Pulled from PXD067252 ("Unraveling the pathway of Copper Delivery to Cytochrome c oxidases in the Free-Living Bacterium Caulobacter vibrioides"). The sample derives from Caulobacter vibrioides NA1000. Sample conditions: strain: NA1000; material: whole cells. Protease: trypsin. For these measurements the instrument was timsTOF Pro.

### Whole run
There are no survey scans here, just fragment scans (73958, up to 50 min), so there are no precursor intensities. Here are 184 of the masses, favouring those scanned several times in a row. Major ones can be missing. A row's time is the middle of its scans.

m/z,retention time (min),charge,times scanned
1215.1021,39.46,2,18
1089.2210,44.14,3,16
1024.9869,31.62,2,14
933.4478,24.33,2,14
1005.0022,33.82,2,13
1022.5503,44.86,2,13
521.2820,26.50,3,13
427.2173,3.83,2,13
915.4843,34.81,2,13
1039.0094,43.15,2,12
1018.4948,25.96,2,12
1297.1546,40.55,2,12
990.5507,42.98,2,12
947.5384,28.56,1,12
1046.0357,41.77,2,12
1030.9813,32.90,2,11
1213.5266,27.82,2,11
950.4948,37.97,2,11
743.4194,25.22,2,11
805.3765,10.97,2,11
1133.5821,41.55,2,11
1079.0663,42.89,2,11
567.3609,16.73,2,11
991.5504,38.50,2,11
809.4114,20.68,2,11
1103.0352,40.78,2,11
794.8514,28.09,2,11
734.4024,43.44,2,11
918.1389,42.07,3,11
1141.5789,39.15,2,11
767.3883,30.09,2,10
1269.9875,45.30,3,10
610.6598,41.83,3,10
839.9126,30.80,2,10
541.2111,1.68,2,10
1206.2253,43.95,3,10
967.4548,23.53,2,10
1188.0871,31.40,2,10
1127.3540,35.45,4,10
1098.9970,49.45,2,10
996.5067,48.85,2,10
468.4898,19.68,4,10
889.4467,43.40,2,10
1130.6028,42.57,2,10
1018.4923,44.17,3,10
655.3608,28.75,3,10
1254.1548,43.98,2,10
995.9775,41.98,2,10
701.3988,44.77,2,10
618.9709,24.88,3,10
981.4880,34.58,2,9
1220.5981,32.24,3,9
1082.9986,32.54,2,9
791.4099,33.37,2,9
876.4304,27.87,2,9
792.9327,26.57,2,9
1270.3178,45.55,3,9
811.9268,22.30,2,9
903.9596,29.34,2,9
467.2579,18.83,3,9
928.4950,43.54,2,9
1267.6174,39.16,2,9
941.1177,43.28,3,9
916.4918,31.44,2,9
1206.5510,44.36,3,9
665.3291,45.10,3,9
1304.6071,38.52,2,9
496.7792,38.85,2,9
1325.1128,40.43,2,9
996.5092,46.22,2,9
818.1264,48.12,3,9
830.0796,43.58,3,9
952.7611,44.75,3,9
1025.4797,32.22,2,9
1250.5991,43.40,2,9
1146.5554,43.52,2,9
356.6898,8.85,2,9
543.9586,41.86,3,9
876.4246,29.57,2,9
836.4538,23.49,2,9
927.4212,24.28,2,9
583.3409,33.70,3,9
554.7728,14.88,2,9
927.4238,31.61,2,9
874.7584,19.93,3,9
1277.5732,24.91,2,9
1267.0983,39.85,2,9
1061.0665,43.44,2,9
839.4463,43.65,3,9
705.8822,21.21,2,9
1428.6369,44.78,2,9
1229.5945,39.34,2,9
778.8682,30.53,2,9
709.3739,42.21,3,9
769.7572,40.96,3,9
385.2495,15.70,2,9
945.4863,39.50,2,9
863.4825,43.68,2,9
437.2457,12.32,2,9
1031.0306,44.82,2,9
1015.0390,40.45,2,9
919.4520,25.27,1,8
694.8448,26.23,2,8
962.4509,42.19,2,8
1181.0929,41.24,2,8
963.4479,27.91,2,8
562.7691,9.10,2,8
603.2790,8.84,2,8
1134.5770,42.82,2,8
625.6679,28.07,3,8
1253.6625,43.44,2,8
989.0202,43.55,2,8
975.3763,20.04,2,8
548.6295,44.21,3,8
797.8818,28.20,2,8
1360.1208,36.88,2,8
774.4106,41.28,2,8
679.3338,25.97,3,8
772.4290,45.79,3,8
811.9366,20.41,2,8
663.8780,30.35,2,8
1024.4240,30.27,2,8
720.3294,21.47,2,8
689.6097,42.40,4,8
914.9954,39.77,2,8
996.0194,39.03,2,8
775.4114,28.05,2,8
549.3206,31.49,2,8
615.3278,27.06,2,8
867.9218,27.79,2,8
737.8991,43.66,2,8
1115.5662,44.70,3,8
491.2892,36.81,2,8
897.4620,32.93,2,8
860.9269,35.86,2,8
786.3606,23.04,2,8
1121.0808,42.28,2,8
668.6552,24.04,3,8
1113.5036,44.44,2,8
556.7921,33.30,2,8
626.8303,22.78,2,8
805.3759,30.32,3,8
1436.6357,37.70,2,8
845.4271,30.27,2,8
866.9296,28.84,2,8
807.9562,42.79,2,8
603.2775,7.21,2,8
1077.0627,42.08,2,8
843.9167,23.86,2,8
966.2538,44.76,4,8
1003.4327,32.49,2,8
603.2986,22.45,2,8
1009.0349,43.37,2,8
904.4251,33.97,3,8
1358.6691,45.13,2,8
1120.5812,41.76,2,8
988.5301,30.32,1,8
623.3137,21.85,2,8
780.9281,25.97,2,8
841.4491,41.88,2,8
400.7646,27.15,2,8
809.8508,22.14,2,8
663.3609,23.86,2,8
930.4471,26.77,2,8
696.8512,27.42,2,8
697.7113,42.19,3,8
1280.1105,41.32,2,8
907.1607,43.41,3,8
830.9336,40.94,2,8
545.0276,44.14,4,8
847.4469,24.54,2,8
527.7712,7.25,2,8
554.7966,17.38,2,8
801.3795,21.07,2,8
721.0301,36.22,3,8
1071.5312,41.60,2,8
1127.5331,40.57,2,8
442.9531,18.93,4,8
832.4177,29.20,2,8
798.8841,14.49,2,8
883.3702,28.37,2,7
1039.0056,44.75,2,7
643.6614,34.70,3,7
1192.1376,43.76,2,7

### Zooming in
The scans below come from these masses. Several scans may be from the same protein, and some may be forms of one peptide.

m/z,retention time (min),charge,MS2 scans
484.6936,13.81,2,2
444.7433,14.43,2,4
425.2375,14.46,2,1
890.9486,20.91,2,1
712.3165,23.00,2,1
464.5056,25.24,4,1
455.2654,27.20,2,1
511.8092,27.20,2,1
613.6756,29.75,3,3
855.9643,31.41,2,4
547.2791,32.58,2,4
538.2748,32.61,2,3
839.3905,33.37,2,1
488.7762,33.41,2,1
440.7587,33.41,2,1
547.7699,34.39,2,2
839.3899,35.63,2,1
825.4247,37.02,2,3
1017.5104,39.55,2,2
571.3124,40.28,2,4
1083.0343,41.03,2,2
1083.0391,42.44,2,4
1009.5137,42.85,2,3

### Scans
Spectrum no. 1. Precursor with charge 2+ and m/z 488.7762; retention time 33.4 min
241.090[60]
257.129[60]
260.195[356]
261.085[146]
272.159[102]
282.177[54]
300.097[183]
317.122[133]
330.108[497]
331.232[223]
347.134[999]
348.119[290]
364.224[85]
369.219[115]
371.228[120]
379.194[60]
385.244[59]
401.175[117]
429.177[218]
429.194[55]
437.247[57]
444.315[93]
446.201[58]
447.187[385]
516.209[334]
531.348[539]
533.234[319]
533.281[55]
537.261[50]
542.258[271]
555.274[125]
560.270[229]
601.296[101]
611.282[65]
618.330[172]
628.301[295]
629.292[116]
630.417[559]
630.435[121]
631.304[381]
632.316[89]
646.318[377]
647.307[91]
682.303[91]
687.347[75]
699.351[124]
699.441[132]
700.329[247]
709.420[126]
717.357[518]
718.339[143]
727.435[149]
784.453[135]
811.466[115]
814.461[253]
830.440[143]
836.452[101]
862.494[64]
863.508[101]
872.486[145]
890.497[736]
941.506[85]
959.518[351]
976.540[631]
Peak labels:
* 260.195 = y2
* 261.085 = b2-NH3
* 272.159 = internal SLA
* 330.108 = b3-NH3
* 331.232 = y3
* 347.134 = b3
* 371.228 = internal VSLA
* 385.244 = internal SLAL
* 429.177 = b4-NH3
* 444.315 = y4
* 446.201 = b4
* 516.209 = b5-NH3
* 531.348 = y5
* 533.234 = b5
* 628.301 = b6-H2O
* 629.292 = b6-NH3
* 630.417 = y6
* 646.318 = b6
* 699.351 = b7-H2O
* 699.441 = y7
* 700.329 = b7-NH3
* 717.357 = b7
* 830.440 = b8
* 862.494 = y8
* 976.540 = precursor
Best hit: NYS(-18.01)VSLALK
Chance of being right: 90%
Source protein: TonB-dependent outer membrane channel HutA (hutA, A0A0H3CA06)

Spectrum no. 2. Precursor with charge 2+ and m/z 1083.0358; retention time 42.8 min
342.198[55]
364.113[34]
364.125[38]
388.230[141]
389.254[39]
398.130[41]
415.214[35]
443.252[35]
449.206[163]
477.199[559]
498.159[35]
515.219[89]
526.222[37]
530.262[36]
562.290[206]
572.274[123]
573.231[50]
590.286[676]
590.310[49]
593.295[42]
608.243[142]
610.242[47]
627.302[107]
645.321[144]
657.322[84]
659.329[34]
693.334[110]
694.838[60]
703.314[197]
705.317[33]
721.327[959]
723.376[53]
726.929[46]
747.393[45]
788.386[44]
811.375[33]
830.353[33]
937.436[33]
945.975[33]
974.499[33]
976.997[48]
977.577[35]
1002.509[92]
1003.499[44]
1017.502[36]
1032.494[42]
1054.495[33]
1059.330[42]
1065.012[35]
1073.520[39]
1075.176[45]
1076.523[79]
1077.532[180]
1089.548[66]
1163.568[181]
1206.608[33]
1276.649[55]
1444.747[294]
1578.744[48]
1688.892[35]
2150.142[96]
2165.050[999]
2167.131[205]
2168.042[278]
Peak labels:
* 364.113 = b3
* 443.252 = internal TDIL
* 449.206 = a4
* 477.199 = b4
* 530.262 = y10-NH3²⁺
* 562.290 = a5
* 572.274 = b5-H2O
* 590.286 = b5
* 693.334 = a6
* 703.314 = b6-H2O
* 721.327 = b6
* 747.393 = y7
* 788.386 = y15²⁺
* 1002.509 = b9
* 1076.523 = y10
* 1089.548 = b10
* 1163.568 = y11
* 1276.649 = y12
* 1444.747 = y14
* 1688.892 = y16
* 2165.050 = precursor
Best hit: M(+15.99)TDILMPALSPTMEEGTLAK
Chance of being right: 90%
Source protein: Pyruvate dehydrogenase E1 component subunit beta (CCNA_01800, A0A0H3C950)

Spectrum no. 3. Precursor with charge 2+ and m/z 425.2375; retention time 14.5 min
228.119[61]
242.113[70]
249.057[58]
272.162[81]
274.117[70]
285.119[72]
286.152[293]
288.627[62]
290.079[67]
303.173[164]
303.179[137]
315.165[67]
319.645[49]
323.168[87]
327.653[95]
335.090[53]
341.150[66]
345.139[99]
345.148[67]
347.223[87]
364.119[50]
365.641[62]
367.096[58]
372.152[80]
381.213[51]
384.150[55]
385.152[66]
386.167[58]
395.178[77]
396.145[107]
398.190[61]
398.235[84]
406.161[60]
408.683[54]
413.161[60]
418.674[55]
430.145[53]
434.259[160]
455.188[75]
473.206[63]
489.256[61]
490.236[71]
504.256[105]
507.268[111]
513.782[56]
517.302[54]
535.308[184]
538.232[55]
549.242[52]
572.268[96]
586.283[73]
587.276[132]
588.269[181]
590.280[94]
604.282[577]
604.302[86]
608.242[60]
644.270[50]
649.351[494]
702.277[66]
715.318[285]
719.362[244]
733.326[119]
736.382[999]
Peak labels:
* 315.165 = b3
* 347.223 = y3
* 434.259 = y4
* 517.302 = y5-H2O
* 535.308 = y5
* 586.283 = b6-H2O
* 587.276 = b6-NH3
* 604.302 = b6
* 649.351 = y6
* 719.362 = y7-NH3
* 736.382 = y7
Best hit: LSNTSTVK
Chance of being right: 99%
Source protein: TonB-dependent outer membrane channel HutA (hutA, A0A0H3CA06)

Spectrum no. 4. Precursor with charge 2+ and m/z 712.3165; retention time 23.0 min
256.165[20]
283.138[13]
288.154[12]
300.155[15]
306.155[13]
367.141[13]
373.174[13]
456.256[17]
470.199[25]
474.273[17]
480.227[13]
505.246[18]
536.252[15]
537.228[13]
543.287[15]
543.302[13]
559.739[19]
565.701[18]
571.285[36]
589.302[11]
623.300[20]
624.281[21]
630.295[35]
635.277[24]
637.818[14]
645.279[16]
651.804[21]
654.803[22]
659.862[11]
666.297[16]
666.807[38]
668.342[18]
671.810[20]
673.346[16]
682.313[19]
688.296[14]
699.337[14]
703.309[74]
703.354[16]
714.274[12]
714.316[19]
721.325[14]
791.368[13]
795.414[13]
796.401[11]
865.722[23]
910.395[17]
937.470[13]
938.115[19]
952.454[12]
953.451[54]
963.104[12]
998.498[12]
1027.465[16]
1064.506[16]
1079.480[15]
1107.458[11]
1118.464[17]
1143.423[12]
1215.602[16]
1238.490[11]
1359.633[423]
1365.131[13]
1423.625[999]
Peak labels:
* 300.155 = b3
* 306.155 = y2
* 456.256 = b4
* 543.287 = a5
* 559.739 = b10²⁺
* 571.285 = b5
* 635.277 = y5
* 654.803 = y11²⁺
* 703.309 = precursor-H2O²⁺
* 1107.458 = y9-NH3
* 1118.464 = b10
* 1423.625 = precursor
Best hit: DALRDAM(+15.99)AEEMR
Chance of being right: 90%
Source protein: Pyruvate dehydrogenase E1 component subunit beta (CCNA_01800, A0A0H3C950)

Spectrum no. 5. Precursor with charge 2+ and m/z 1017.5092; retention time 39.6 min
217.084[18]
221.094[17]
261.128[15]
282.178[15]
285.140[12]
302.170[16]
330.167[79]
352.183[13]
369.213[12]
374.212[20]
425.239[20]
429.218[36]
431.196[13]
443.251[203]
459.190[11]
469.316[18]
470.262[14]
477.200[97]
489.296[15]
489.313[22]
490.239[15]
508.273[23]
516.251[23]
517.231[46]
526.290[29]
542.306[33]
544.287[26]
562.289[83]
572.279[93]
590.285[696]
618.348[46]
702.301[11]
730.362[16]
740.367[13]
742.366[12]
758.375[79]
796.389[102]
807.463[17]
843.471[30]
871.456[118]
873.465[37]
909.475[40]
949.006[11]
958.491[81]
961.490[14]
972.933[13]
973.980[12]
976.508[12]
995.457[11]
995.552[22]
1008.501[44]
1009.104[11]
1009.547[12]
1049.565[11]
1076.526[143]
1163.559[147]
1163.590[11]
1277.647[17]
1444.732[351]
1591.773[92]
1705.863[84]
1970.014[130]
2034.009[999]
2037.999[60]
Compared with scan 2, this peptide measures about 131.05 Da lighter. Shared peaks include that scan's y10, y11 and y14. Shifted by that mass: that scan's b6 to 590.285 (b5 here), b9 to 871.456 (b8 here), b10 to 958.491 (b9 here).
Peak labels:
* 217.084 = b2
* 261.128 = internal LM(+15.99)
* 302.170 = a3
* 330.167 = b3
* 369.213 = internal PALS
* 374.212 = internal ILM(+15.99)
* 425.239 = b4-H2O
* 429.218 = internal LM(+15.99)PA
* 443.251 = b4
* 459.190 = internal PTME
* 489.296 = y5
* 490.239 = y9²⁺
* 526.290 = b5-CH4SO
* 562.289 = a5
* 572.279 = b5-H2O
* 590.285 = b5
* 618.348 = y6
* 730.362 = y7-NH3
* 740.367 = b7-H2O
* 758.375 = b7
* 796.389 = y15²⁺
* 807.463 = b8-CH4SO
* 871.456 = b8
* 909.475 = y17²⁺
* 958.491 = b9
* 1008.501 = precursor-H2O²⁺
* 1076.526 = y10
* 1163.559 = y11
* 1444.732 = y14
* 1591.773 = y15
* 2034.009 = precursor
Best hit: TDILM(+15.99)PALSPTMEEGTLAK
Chance of being right: 99%
Source protein: Pyruvate dehydrogenase E1 component subunit beta (CCNA_01800, A0A0H3C950)

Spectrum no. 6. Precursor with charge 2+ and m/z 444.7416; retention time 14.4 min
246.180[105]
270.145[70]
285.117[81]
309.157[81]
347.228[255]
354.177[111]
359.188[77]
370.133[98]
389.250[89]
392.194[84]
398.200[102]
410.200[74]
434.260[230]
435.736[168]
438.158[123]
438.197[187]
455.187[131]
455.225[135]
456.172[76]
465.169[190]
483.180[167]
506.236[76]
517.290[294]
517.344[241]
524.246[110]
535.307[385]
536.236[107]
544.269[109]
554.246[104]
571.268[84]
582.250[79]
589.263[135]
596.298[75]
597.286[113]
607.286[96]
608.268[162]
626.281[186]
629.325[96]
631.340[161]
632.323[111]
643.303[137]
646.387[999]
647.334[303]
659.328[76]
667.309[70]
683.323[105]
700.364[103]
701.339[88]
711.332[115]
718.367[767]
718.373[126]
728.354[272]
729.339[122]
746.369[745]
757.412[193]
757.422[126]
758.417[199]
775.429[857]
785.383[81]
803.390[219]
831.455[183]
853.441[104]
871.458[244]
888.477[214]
Relative to scan 3, the neutral mass is about 39.01 Da heavier. Shared peaks include scan 3's y3, y4 and y5. Shifted by that mass: scan 3's b3 to 354.177 (b4 here), b6 to 643.303 (b7 here).
Peak labels:
* 246.180 = y2
* 285.117 = internal S(-18.01)NT
* 347.228 = y3
* 354.177 = b4
* 398.200 = internal LS(-18.01)NT
* 434.260 = y4
* 435.736 = precursor-H2O²⁺
* 438.197 = b5-NH3
* 455.225 = b5
* 524.246 = b6-H2O
* 535.307 = y5
* 626.281 = b7-NH3
* 631.340 = y6-H2O
* 632.323 = y6-NH3
* 643.303 = b7
* 700.364 = y7-H2O
* 701.339 = y7-NH3
* 718.373 = y7
* 831.455 = y8
* 888.477 = precursor
Best hit: GLS(-18.01)NTSTVK
Chance of being right: 65%
Alternatives: GLSNT(-18.01)STVK (20%)
Source protein: TonB-dependent outer membrane channel HutA (hutA, A0A0H3CA06)

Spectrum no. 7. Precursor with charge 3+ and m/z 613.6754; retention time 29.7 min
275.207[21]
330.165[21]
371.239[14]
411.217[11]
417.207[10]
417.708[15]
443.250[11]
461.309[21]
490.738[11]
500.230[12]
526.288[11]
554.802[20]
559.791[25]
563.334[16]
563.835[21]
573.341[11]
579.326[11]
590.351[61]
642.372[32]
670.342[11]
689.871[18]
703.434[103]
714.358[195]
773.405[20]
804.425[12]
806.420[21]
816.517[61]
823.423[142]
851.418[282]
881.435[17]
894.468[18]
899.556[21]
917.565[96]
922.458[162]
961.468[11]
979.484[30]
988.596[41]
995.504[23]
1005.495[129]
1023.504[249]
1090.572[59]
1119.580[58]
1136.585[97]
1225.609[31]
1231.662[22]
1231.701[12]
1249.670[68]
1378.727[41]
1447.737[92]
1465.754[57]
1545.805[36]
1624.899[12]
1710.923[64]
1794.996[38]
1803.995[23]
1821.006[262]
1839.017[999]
Peak labels:
* 275.207 = y2
* 330.165 = internal LES
* 371.239 = b3
* 417.207 = b7-H2O²⁺
* 443.250 = internal ILES
* 461.309 = y4
* 500.230 = internal RPMD
* 559.791 = b10-H2O²⁺
* 563.334 = y10²⁺
* 563.835 = y10²⁺ iso1
* 590.351 = y5
* 703.434 = y6
* 714.358 = b6
* 804.425 = y14-NH3²⁺
* 816.517 = y7
* 823.423 = a7
* 851.418 = b7
* 899.556 = y8-H2O
* 917.565 = y8
* 922.458 = b8
* 988.596 = y9
* 995.504 = a9
* 1005.495 = b9-H2O
* 1023.504 = b9
* 1136.585 = b10
* 1231.662 = b11-H2O
* 1249.670 = b11
* 1378.727 = b12
* 1447.737 = b13-H2O
* 1465.754 = b13
* 1624.899 = y14
* 1839.017 = precursor
Best hit: TIRPMDHATILESVKK
Chance of being right: 99%
Source protein: Pyruvate dehydrogenase E1 component subunit beta (CCNA_01800, A0A0H3C950)

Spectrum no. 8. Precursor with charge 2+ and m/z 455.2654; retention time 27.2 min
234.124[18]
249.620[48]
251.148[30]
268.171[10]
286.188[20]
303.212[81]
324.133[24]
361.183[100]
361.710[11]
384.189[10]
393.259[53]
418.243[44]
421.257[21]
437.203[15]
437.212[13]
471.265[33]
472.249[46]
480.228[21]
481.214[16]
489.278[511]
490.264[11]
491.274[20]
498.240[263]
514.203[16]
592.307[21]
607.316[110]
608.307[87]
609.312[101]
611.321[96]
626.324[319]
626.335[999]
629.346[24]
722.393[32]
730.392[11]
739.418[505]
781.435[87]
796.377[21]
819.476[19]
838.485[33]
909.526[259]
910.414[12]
Peak labels:
* 251.148 = internal IH
* 286.188 = y2-NH3
* 303.212 = y2
* 393.259 = a4
* 418.243 = y3
* 421.257 = b4
* 437.212 = internal IHAD
* 471.265 = y4-H2O
* 472.249 = y4-NH3
* 480.228 = internal HADR
* 489.278 = y4
* 607.316 = b6
* 609.312 = y5-NH3
* 626.335 = y5
* 722.393 = y6-NH3
* 739.418 = y6
* 838.485 = y7
* 909.526 = precursor
Best hit: AVIHADRK
Chance of being right: 99%
Source protein: TonB-dependent outer membrane channel HutA (hutA, A0A0H3CA06)

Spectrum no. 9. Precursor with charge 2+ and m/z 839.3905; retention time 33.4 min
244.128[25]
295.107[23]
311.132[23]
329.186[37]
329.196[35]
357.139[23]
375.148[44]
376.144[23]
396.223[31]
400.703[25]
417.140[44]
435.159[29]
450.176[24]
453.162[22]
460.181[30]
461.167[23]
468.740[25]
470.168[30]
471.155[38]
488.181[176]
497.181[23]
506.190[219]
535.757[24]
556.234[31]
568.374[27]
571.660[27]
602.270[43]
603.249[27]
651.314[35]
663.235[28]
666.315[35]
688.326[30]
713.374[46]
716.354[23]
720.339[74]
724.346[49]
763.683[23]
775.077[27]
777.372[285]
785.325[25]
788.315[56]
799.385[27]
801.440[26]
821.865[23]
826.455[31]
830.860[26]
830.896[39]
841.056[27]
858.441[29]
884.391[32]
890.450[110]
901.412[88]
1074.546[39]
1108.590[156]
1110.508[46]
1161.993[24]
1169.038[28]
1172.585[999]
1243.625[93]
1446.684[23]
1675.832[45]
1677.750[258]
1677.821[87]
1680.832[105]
Peak labels:
* 329.196 = y3
* 396.223 = internal PGQL
* 417.140 = b4-H2O
* 435.159 = b4
* 488.181 = b5-H2O
* 506.190 = b5
* 603.249 = b6
* 713.374 = y7-CH4SO
* 720.339 = y6
* 777.372 = y7
* 788.315 = b8
* 826.455 = y8-CH4SO
* 884.391 = b9-NH3
* 890.450 = y8
* 901.412 = b9
* 1108.590 = y11-CH4SO
* 1172.585 = y11
* 1243.625 = y12
Best hit: TMDSAPGQLGPM(+15.99)FGPR
Chance of being right: 90%
Source protein: Rhomboid family protease (CCNA_02710, A0A0H3CBB7)

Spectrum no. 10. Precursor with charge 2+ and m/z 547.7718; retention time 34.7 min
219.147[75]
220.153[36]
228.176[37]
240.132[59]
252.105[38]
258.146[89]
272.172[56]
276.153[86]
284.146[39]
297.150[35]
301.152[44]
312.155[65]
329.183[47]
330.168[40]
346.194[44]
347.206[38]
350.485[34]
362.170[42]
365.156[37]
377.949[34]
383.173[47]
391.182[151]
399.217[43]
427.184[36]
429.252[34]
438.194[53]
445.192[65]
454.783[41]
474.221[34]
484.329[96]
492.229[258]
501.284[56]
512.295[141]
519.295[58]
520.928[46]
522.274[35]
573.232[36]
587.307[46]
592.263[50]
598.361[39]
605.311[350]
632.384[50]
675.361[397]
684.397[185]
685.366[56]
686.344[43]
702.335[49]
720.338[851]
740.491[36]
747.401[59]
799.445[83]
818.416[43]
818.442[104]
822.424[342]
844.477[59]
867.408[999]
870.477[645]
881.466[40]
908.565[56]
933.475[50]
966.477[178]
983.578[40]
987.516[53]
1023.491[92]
Peak labels:
* 258.146 = y2-H2O
* 276.153 = y2
* 312.155 = internal N(+0.98)LT-H2O
* 330.168 = internal N(+0.98)LT
* 362.170 = internal VFN(+0.98)
* 391.182 = y3
* 445.192 = internal N(+0.98)LTD
* 474.221 = y4-H2O
* 492.229 = y4
* 587.307 = y5-H2O
* 605.311 = y5
* 686.344 = b7-H2O
* 702.335 = y6-H2O
* 720.338 = y6
* 867.408 = y7
* 966.477 = y8
* 1023.491 = y9
Best hit: AGVFN(+0.98)LTDEK
Chance of being right: 99%
Source protein: TonB-dependent outer membrane channel HutA (hutA, A0A0H3CA06)

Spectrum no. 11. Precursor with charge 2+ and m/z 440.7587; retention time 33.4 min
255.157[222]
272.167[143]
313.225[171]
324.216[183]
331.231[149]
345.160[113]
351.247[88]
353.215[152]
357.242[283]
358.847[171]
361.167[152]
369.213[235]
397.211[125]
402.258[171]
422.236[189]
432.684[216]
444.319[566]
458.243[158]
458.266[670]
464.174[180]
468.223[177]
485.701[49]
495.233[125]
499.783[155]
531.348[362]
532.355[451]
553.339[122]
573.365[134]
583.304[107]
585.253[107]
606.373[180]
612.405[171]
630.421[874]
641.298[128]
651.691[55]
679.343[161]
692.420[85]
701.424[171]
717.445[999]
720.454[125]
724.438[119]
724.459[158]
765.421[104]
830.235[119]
Relative to scan 1, this peptide measures about 96.04 Da lighter. Recurring here: that scan's y3, y4, y5 and y6.
Peak labels:
* 331.231 = y3
* 444.319 = y4
* 531.348 = y5
* 612.405 = y6-H2O
* 630.421 = y6
* 717.445 = y7
Best hit: YSVSLALK
Chance of being right: 99%
Source protein: TonB-dependent outer membrane channel HutA (hutA, A0A0H3CA06)

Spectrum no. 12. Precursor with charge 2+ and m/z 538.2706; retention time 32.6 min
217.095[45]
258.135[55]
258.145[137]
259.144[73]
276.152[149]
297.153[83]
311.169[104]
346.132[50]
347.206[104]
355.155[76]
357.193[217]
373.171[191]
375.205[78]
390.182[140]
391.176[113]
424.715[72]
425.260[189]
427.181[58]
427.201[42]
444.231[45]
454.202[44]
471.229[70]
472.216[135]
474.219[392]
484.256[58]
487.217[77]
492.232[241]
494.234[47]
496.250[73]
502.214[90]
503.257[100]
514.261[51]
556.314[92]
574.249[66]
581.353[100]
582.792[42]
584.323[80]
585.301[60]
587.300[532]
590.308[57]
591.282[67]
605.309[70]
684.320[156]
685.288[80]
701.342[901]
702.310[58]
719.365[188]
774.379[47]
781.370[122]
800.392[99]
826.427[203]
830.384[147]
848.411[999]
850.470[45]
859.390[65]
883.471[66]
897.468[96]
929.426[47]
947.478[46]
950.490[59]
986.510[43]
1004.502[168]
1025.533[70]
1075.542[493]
Peak labels: no ion series assigned
Best hit: no peptide assigned

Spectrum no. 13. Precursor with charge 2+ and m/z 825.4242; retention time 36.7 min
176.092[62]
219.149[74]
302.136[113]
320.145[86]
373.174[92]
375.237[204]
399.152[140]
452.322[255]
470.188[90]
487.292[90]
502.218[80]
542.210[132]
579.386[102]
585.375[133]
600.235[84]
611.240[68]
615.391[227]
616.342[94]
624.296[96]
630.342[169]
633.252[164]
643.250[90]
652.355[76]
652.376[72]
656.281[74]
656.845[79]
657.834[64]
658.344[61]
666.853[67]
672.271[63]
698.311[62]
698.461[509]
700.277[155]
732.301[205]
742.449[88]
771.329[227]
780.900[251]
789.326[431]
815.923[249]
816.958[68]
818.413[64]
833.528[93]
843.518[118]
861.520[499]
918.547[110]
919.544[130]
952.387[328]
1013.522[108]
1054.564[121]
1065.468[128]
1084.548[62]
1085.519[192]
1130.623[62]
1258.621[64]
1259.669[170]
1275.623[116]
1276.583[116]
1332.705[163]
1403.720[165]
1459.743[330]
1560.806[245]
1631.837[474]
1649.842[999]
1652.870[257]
Peak labels:
* 219.149 = a2
* 302.136 = y3-H2O
* 320.145 = y3
* 373.174 = y4-H2O
* 375.237 = b3
* 399.152 = internal GPDE
* 452.322 = internal KPLL
* 487.292 = internal PLLY
* 502.218 = y5-H2O
* 542.210 = internal PDEAE
* 585.375 = b5
* 630.342 = b11²⁺
* 656.845 = b12-H2O²⁺
* 698.461 = b6
* 732.301 = y7
* 771.329 = y8-H2O
* 780.900 = b14²⁺
* 789.326 = y8
* 833.528 = a7
* 843.518 = b7-H2O
* 861.520 = b7
* 918.547 = b8
* 952.387 = y9
* 1065.468 = y10
* 1130.623 = b10
* 1259.669 = b11
* 1275.623 = y12
* 1403.720 = y13
* 1459.743 = b13
* 1560.806 = b14
* 1649.842 = precursor
Best hit: FVKPLLYGPDEAETA
Chance of being right: 99%
Source protein: Uncharacterized protein (CCNA_03488, A0A0H3CCE4)

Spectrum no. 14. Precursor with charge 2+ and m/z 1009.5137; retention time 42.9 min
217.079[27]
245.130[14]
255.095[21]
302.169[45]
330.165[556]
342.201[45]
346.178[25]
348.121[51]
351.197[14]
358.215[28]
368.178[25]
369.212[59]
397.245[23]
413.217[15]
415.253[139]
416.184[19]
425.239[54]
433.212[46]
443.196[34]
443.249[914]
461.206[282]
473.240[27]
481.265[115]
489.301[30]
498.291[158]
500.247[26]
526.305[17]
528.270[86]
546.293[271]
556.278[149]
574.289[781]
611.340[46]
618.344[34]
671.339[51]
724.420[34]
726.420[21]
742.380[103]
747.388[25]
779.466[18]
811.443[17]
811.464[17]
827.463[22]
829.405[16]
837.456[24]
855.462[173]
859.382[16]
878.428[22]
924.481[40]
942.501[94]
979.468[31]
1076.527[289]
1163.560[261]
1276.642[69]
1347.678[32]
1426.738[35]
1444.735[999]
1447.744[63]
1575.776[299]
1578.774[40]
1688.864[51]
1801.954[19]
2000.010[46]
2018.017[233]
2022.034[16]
Compared with scan 5, this peptide measures about 15.99 Da lighter. Shared peaks include scan 5's b2, b3, b4, y5, y6, y10, y11 and y14. Moved by the same mass: scan 5's b5 to 574.289, b7 to 742.380, b8 to 855.462, b9 to 942.501, y15 to 1575.776.
Peak labels:
* 217.079 = b2
* 245.130 = internal LM
* 302.169 = a3
* 330.165 = b3
* 342.201 = internal DIL
* 358.215 = internal ILM
* 369.212 = internal PALS
* 415.253 = y4-NH3
* 425.239 = b4-H2O
* 443.249 = b4
* 473.240 = internal DILM
* 489.301 = y5
* 546.293 = a5
* 556.278 = b5-H2O
* 574.289 = b5
* 618.344 = y6
* 671.339 = b6
* 742.380 = b7
* 747.388 = y7
* 827.463 = a8
* 837.456 = b8-H2O
* 855.462 = b8
* 878.428 = y8
* 924.481 = b9-H2O
* 942.501 = b9
* 979.468 = y9
* 1076.527 = y10
* 1163.560 = y11
* 1276.642 = y12
* 1347.678 = y13
* 1426.738 = y14-H2O
* 1444.735 = y14
* 1575.776 = y15
* 1688.864 = y16
* 1801.954 = y17
* 2018.017 = precursor
Best hit: TDILMPALSPTMEEGTLAK
Chance of being right: 99%
Source protein: Pyruvate dehydrogenase E1 component subunit beta (CCNA_01800, A0A0H3C950)

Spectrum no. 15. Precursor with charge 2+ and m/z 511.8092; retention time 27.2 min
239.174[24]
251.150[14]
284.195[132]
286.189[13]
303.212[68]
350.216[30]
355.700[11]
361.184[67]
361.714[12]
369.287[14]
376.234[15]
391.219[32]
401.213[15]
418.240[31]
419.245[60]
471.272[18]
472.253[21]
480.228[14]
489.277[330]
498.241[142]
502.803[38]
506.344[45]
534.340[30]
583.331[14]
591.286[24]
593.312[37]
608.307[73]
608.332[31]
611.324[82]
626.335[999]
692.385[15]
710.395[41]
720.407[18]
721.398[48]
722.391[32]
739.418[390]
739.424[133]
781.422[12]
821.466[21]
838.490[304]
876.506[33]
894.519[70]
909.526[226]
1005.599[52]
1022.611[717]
Compared with scan 8, the neutral mass is about 113.09 Da heavier. The peaks in common include that scan's y2, y3, y4, y5, y6 and y7. Moved by the same mass: scan 8's b4 to 534.340 (b5 here), b6 to 720.407 (b7 here).
Peak labels:
* 251.150 = internal IH
* 284.195 = b3
* 286.189 = y2-NH3
* 303.212 = y2
* 350.216 = internal VIH
* 401.213 = y3-NH3
* 418.240 = y3
* 471.272 = y4-H2O
* 472.253 = y4-NH3
* 480.228 = internal HADR
* 489.277 = y4
* 502.803 = precursor-H2O²⁺
* 506.344 = a5
* 534.340 = b5
* 608.332 = y5-H2O
* 626.335 = y5
* 720.407 = b7
* 722.391 = y6-NH3
* 739.418 = y6
* 821.466 = y7-NH3
* 838.490 = y7
* 876.506 = b8
* 909.526 = y8
* 1022.611 = precursor
Best hit: LAVIHADRK
Chance of being right: 99%
Source protein: TonB-dependent outer membrane channel HutA (hutA, A0A0H3CA06)

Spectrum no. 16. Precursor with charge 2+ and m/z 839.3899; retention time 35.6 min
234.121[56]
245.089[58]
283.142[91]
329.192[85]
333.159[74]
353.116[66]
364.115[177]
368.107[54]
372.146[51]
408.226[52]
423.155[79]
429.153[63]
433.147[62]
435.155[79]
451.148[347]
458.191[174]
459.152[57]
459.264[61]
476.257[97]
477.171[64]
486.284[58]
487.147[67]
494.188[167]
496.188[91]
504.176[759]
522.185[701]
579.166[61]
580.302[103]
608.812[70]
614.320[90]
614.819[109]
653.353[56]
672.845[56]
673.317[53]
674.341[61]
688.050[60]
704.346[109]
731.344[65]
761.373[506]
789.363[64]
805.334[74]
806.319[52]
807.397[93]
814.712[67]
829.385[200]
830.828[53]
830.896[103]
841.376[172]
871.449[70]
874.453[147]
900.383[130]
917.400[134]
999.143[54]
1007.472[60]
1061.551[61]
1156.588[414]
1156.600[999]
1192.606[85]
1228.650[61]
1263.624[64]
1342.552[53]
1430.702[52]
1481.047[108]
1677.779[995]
Peak labels:
* 329.192 = y3
* 364.115 = b3
* 423.155 = a4
* 451.148 = b4
* 476.257 = y4
* 494.188 = a5
* 504.176 = b5-H2O
* 522.185 = b5
* 614.320 = y12²⁺
* 614.819 = y12²⁺ iso1
* 704.346 = y6
* 761.373 = y7
* 874.453 = y8
* 900.383 = b9-NH3
* 917.400 = b9
* 1007.472 = b11-CH4SO
* 1156.588 = y11
Best hit: TM(+15.99)DSAPGQLGPMFGPR
Chance of being right: 99%
Source protein: Rhomboid family protease (CCNA_02710, A0A0H3CBB7)

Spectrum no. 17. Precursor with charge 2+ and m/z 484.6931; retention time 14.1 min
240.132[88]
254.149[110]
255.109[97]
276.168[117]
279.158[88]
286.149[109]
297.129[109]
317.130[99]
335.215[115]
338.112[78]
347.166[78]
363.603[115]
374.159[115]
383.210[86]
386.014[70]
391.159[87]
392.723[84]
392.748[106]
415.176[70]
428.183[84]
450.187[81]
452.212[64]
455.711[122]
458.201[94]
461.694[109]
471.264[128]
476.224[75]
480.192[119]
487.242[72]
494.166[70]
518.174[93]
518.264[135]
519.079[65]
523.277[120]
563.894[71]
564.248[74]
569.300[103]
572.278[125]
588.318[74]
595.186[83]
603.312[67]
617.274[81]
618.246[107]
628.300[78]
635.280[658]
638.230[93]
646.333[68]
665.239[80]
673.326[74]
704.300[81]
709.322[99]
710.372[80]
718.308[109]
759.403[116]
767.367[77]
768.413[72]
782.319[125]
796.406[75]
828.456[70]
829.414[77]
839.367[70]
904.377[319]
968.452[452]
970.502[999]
Peak labels:
* 564.248 = y4
* 617.274 = y5-H2O
* 618.246 = y5-NH3
* 635.280 = y5
* 782.319 = y6
Best hit: DAM(+15.99)AEEMR
Chance of being right: 90%
Source protein: Pyruvate dehydrogenase E1 component subunit beta (CCNA_01800, A0A0H3C950)

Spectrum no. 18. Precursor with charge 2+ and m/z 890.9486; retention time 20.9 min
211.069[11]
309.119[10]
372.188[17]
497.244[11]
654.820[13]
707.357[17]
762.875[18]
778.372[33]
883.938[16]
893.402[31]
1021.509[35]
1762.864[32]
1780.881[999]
Peak labels:
* 372.188 = b4
* 654.820 = y12²⁺
* 707.357 = y6
* 778.372 = y7
* 893.402 = y8
* 1021.509 = y9
* 1780.881 = precursor
Best hit: GLSNTSTVKDAYSQPGR
Chance of being right: 90%
Source protein: TonB-dependent outer membrane channel HutA (hutA, A0A0H3CA06)

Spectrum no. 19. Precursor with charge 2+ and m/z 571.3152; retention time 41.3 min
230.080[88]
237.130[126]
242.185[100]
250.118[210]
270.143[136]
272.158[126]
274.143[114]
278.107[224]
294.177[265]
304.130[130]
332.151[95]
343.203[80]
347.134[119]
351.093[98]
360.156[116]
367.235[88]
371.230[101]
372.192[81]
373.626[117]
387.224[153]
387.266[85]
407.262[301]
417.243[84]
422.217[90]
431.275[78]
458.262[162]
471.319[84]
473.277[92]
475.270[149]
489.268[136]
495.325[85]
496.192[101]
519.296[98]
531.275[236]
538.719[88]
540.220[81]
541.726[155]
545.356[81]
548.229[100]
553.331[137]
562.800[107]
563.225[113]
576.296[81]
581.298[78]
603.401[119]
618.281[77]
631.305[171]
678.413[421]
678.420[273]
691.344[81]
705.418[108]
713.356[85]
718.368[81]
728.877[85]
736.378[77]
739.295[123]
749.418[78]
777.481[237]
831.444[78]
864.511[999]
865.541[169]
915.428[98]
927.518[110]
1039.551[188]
Peak labels:
* 250.118 = a2
* 272.158 = internal SLA
* 294.177 = y2
* 347.134 = b3-H2O
* 407.262 = y3
* 562.800 = precursor-NH3²⁺
* 678.420 = y6
* 777.481 = y7
* 864.511 = y8
Best hit: NYSVSLALKF
Chance of being right: 99%
Source protein: TonB-dependent outer membrane channel HutA (hutA, A0A0H3CA06)

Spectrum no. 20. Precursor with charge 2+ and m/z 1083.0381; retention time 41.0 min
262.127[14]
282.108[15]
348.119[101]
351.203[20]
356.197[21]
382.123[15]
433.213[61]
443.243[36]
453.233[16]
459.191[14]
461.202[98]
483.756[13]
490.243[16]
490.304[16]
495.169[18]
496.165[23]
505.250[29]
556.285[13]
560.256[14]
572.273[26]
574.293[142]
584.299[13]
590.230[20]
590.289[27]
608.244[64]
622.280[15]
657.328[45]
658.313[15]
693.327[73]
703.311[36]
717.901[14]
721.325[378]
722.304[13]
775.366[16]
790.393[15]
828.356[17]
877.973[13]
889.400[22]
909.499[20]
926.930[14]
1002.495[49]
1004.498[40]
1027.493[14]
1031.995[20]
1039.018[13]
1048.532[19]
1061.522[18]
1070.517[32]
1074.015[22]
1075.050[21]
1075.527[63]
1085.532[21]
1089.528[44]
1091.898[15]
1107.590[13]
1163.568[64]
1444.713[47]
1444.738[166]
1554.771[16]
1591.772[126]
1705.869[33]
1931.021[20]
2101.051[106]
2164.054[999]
The same precursor as scan 2, but 2 min earlier. A modification may sit on another residue here, which would move the fragments between the two sites. Recurring here: scan 2's b6, b9, b10, y11 and y14.
Peak labels:
* 348.119 = b3
* 433.213 = a4
* 459.191 = internal PTME
* 461.202 = b4
* 556.285 = b5-H2O
* 574.293 = b5
* 657.328 = b6-CH4SO
* 693.327 = a6
* 703.311 = b6-H2O
* 721.325 = b6
* 889.400 = b8
* 1002.495 = b9
* 1074.015 = precursor-H2O²⁺
* 1089.528 = b10
* 1163.568 = y11
* 1444.738 = y14
* 1591.772 = y15
Best hit: MTDILM(+15.99)PALSPTMEEGTLAK
Chance of being right: 90%
Source protein: Pyruvate dehydrogenase E1 component subunit beta (CCNA_01800, A0A0H3C950)

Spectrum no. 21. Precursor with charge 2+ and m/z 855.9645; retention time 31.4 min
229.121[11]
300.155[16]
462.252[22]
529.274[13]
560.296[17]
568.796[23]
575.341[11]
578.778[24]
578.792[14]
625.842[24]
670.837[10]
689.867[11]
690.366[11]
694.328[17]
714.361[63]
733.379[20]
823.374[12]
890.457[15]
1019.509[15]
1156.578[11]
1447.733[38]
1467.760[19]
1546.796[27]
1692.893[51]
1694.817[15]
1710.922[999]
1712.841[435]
Compared with scan 7, the neutral mass is about 128.09 Da lighter. Recurring here: scan 7's b6. Shifted by that mass: that scan's y5 to 462.252 (y4 here), y6 to 575.341 (y5 here).
Peak labels:
* 462.252 = y4
* 568.796 = b10²⁺
* 575.341 = y5
* 670.837 = y12²⁺
* 689.867 = b12²⁺
* 690.366 = b12²⁺ iso1
* 714.361 = b6
* 733.379 = b13²⁺
* 1447.733 = b13-H2O
* 1546.796 = b14-H2O
* 1710.922 = precursor
Best hit: TIRPMDHATILESVK
Chance of being right: 90%
Source protein: Pyruvate dehydrogenase E1 component subunit beta (CCNA_01800, A0A0H3C950)
Probably co-isolated: DLAAWHETASANASLR/2 at m/z 856.92, with b3 300.155, b6 694.328, b7 823.374, y10 1019.509, y11 1156.578

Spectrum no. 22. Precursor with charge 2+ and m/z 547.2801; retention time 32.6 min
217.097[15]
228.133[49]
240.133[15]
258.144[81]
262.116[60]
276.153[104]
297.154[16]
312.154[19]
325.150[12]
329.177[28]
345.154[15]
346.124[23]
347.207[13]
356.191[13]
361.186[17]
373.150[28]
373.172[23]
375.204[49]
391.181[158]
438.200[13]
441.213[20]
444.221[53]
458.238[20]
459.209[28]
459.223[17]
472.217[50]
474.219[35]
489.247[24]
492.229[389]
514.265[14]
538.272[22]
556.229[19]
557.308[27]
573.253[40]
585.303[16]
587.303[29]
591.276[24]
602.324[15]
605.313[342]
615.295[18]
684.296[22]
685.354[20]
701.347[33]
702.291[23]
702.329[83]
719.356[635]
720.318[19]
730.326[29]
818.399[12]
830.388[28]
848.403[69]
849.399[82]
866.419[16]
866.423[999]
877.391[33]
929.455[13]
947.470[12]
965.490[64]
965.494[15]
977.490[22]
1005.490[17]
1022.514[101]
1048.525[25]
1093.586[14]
Relative to scan 10, this peptide measures about 0.98 Da lighter. The peaks in common include that scan's y2, y3, y4 and y5. Moved by the same mass: scan 10's y6 to 719.356, y7 to 866.423, y8 to 965.494, y9 to 1022.514.
Peak labels:
* 228.133 = b3
* 258.144 = y2-H2O
* 262.116 = internal FN
* 276.153 = y2
* 346.124 = internal TDE
* 347.207 = a4
* 361.186 = internal VFN
* 373.172 = y3-H2O
* 375.204 = b4
* 391.181 = y3
* 459.209 = internal LTDE
* 472.217 = b5-NH3
* 474.219 = y4-H2O
* 489.247 = b5
* 492.229 = y4
* 538.272 = precursor-H2O²⁺
* 585.303 = b6-NH3
* 587.303 = y5-H2O
* 602.324 = b6
* 605.313 = y5
* 685.354 = b7-H2O
* 701.347 = y6-H2O
* 702.329 = y6-NH3
* 719.356 = y6
* 818.399 = b8
* 848.403 = y7-H2O
* 849.399 = y7-NH3
* 866.423 = y7
* 947.470 = y8-H2O
* 965.494 = y8
* 1005.490 = y9-NH3
* 1022.514 = y9
Best hit: AGVFNLTDEK
Chance of being right: 99%
Source protein: TonB-dependent outer membrane channel HutA (hutA, A0A0H3CA06)

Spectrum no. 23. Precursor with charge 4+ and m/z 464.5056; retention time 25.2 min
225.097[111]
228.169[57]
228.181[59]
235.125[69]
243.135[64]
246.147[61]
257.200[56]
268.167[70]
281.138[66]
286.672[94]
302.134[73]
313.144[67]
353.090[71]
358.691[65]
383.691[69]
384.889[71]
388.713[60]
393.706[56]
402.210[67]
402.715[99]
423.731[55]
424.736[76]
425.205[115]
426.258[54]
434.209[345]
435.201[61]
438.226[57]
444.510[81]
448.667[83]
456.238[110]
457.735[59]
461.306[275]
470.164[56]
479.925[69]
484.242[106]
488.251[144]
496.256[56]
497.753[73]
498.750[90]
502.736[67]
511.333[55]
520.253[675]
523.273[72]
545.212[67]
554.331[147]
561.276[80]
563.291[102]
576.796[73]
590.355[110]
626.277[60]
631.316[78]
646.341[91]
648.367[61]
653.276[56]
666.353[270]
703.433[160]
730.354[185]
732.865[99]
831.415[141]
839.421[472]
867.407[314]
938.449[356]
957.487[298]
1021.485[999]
Against scan 7, the neutral mass is about 15.99 Da heavier. Shared peaks include that scan's y4, y5 and y6. Shifted by that mass: that scan's b6 to 730.354, b7 to 867.407, b8 to 938.449.
Peak labels:
* 228.169 = internal VK
* 243.135 = internal LE
* 286.672 = y5-H2O²⁺
* 425.205 = b7-H2O²⁺
* 434.209 = b7²⁺
* 461.306 = y4
* 520.253 = b9²⁺
* 554.331 = y10-H2O²⁺
* 576.796 = b10²⁺
* 590.355 = y5
* 666.353 = b6-CH4SO
* 703.433 = y6
* 730.354 = b6
* 732.865 = b13-NH3²⁺
* 839.421 = a7
* 867.407 = b7
* 938.449 = b8
* 1021.485 = b9-H2O
Best hit: TIRPM(+15.99)DHATILESVKK
Chance of being right: 90%
Source protein: Pyruvate dehydrogenase E1 component subunit beta (CCNA_01800, A0A0H3C950)

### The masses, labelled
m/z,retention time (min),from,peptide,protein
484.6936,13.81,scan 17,DAM(+15.99)AEEMR,Pyruvate dehydrogenase E1 component subunit beta (A0A0H3C950)
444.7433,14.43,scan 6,GLS(-18.01)NTSTVK (site uncertain),hutA
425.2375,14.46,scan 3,LSNTSTVK,hutA
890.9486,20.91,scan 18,GLSNTSTVKDAYSQPGR,hutA
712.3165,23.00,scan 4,DALRDAM(+15.99)AEEMR,Pyruvate dehydrogenase E1 component subunit beta (A0A0H3C950)
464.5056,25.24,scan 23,TIRPM(+15.99)DHATILESVKK,Pyruvate dehydrogenase E1 component subunit beta (A0A0H3C950)
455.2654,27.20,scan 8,AVIHADRK,hutA
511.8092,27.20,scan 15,LAVIHADRK,hutA
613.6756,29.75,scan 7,TIRPMDHATILESVKK,Pyruvate dehydrogenase E1 component subunit beta (A0A0H3C950)
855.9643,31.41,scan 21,TIRPMDHATILESVK,Pyruvate dehydrogenase E1 component subunit beta (A0A0H3C950)
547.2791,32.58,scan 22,AGVFNLTDEK,hutA
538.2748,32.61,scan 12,unknown,-
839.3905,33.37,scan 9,TMDSAPGQLGPM(+15.99)FGPR,Rhomboid family protease (A0A0H3CBB7)
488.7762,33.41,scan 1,NYS(-18.01)VSLALK,hutA
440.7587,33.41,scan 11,YSVSLALK,hutA
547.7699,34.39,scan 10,AGVFN(+0.98)LTDEK,hutA
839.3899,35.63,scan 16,TM(+15.99)DSAPGQLGPMFGPR,Rhomboid family protease (A0A0H3CBB7)
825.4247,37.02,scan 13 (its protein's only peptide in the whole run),FVKPLLYGPDEAETA,Uncharacterized protein (A0A0H3CCE4) (rests on one peptide)
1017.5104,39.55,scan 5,TDILM(+15.99)PALSPTMEEGTLAK,Pyruvate dehydrogenase E1 component subunit beta (A0A0H3C950)
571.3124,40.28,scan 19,NYSVSLALKF,hutA
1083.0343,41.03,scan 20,MTDILM(+15.99)PALSPTMEEGTLAK,Pyruvate dehydrogenase E1 component subunit beta (A0A0H3C950)
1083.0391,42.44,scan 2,M(+15.99)TDILMPALSPTMEEGTLAK,Pyruvate dehydrogenase E1 component subunit beta (A0A0H3C950)
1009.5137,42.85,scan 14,TDILMPALSPTMEEGTLAK,Pyruvate dehydrogenase E1 component subunit beta (A0A0H3C950)

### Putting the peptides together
- Scans 1, 3, 6, 8, 10, 11, 15, 18, 19 and 22: 9 peptides of TonB-dependent outer membrane channel HutA (hutA, A0A0H3CA06). These scans cover residues 643-651, 689-698 and 707-733 of its 733 residues.
- Scans 2, 4, 5, 7, 14, 17, 20, 21 and 23: 6 peptides of Pyruvate dehydrogenase E1 component subunit beta (CCNA_01800, A0A0H3C950). These scans cover residues 1-20, 132-143 and 362-377 of its 450 residues.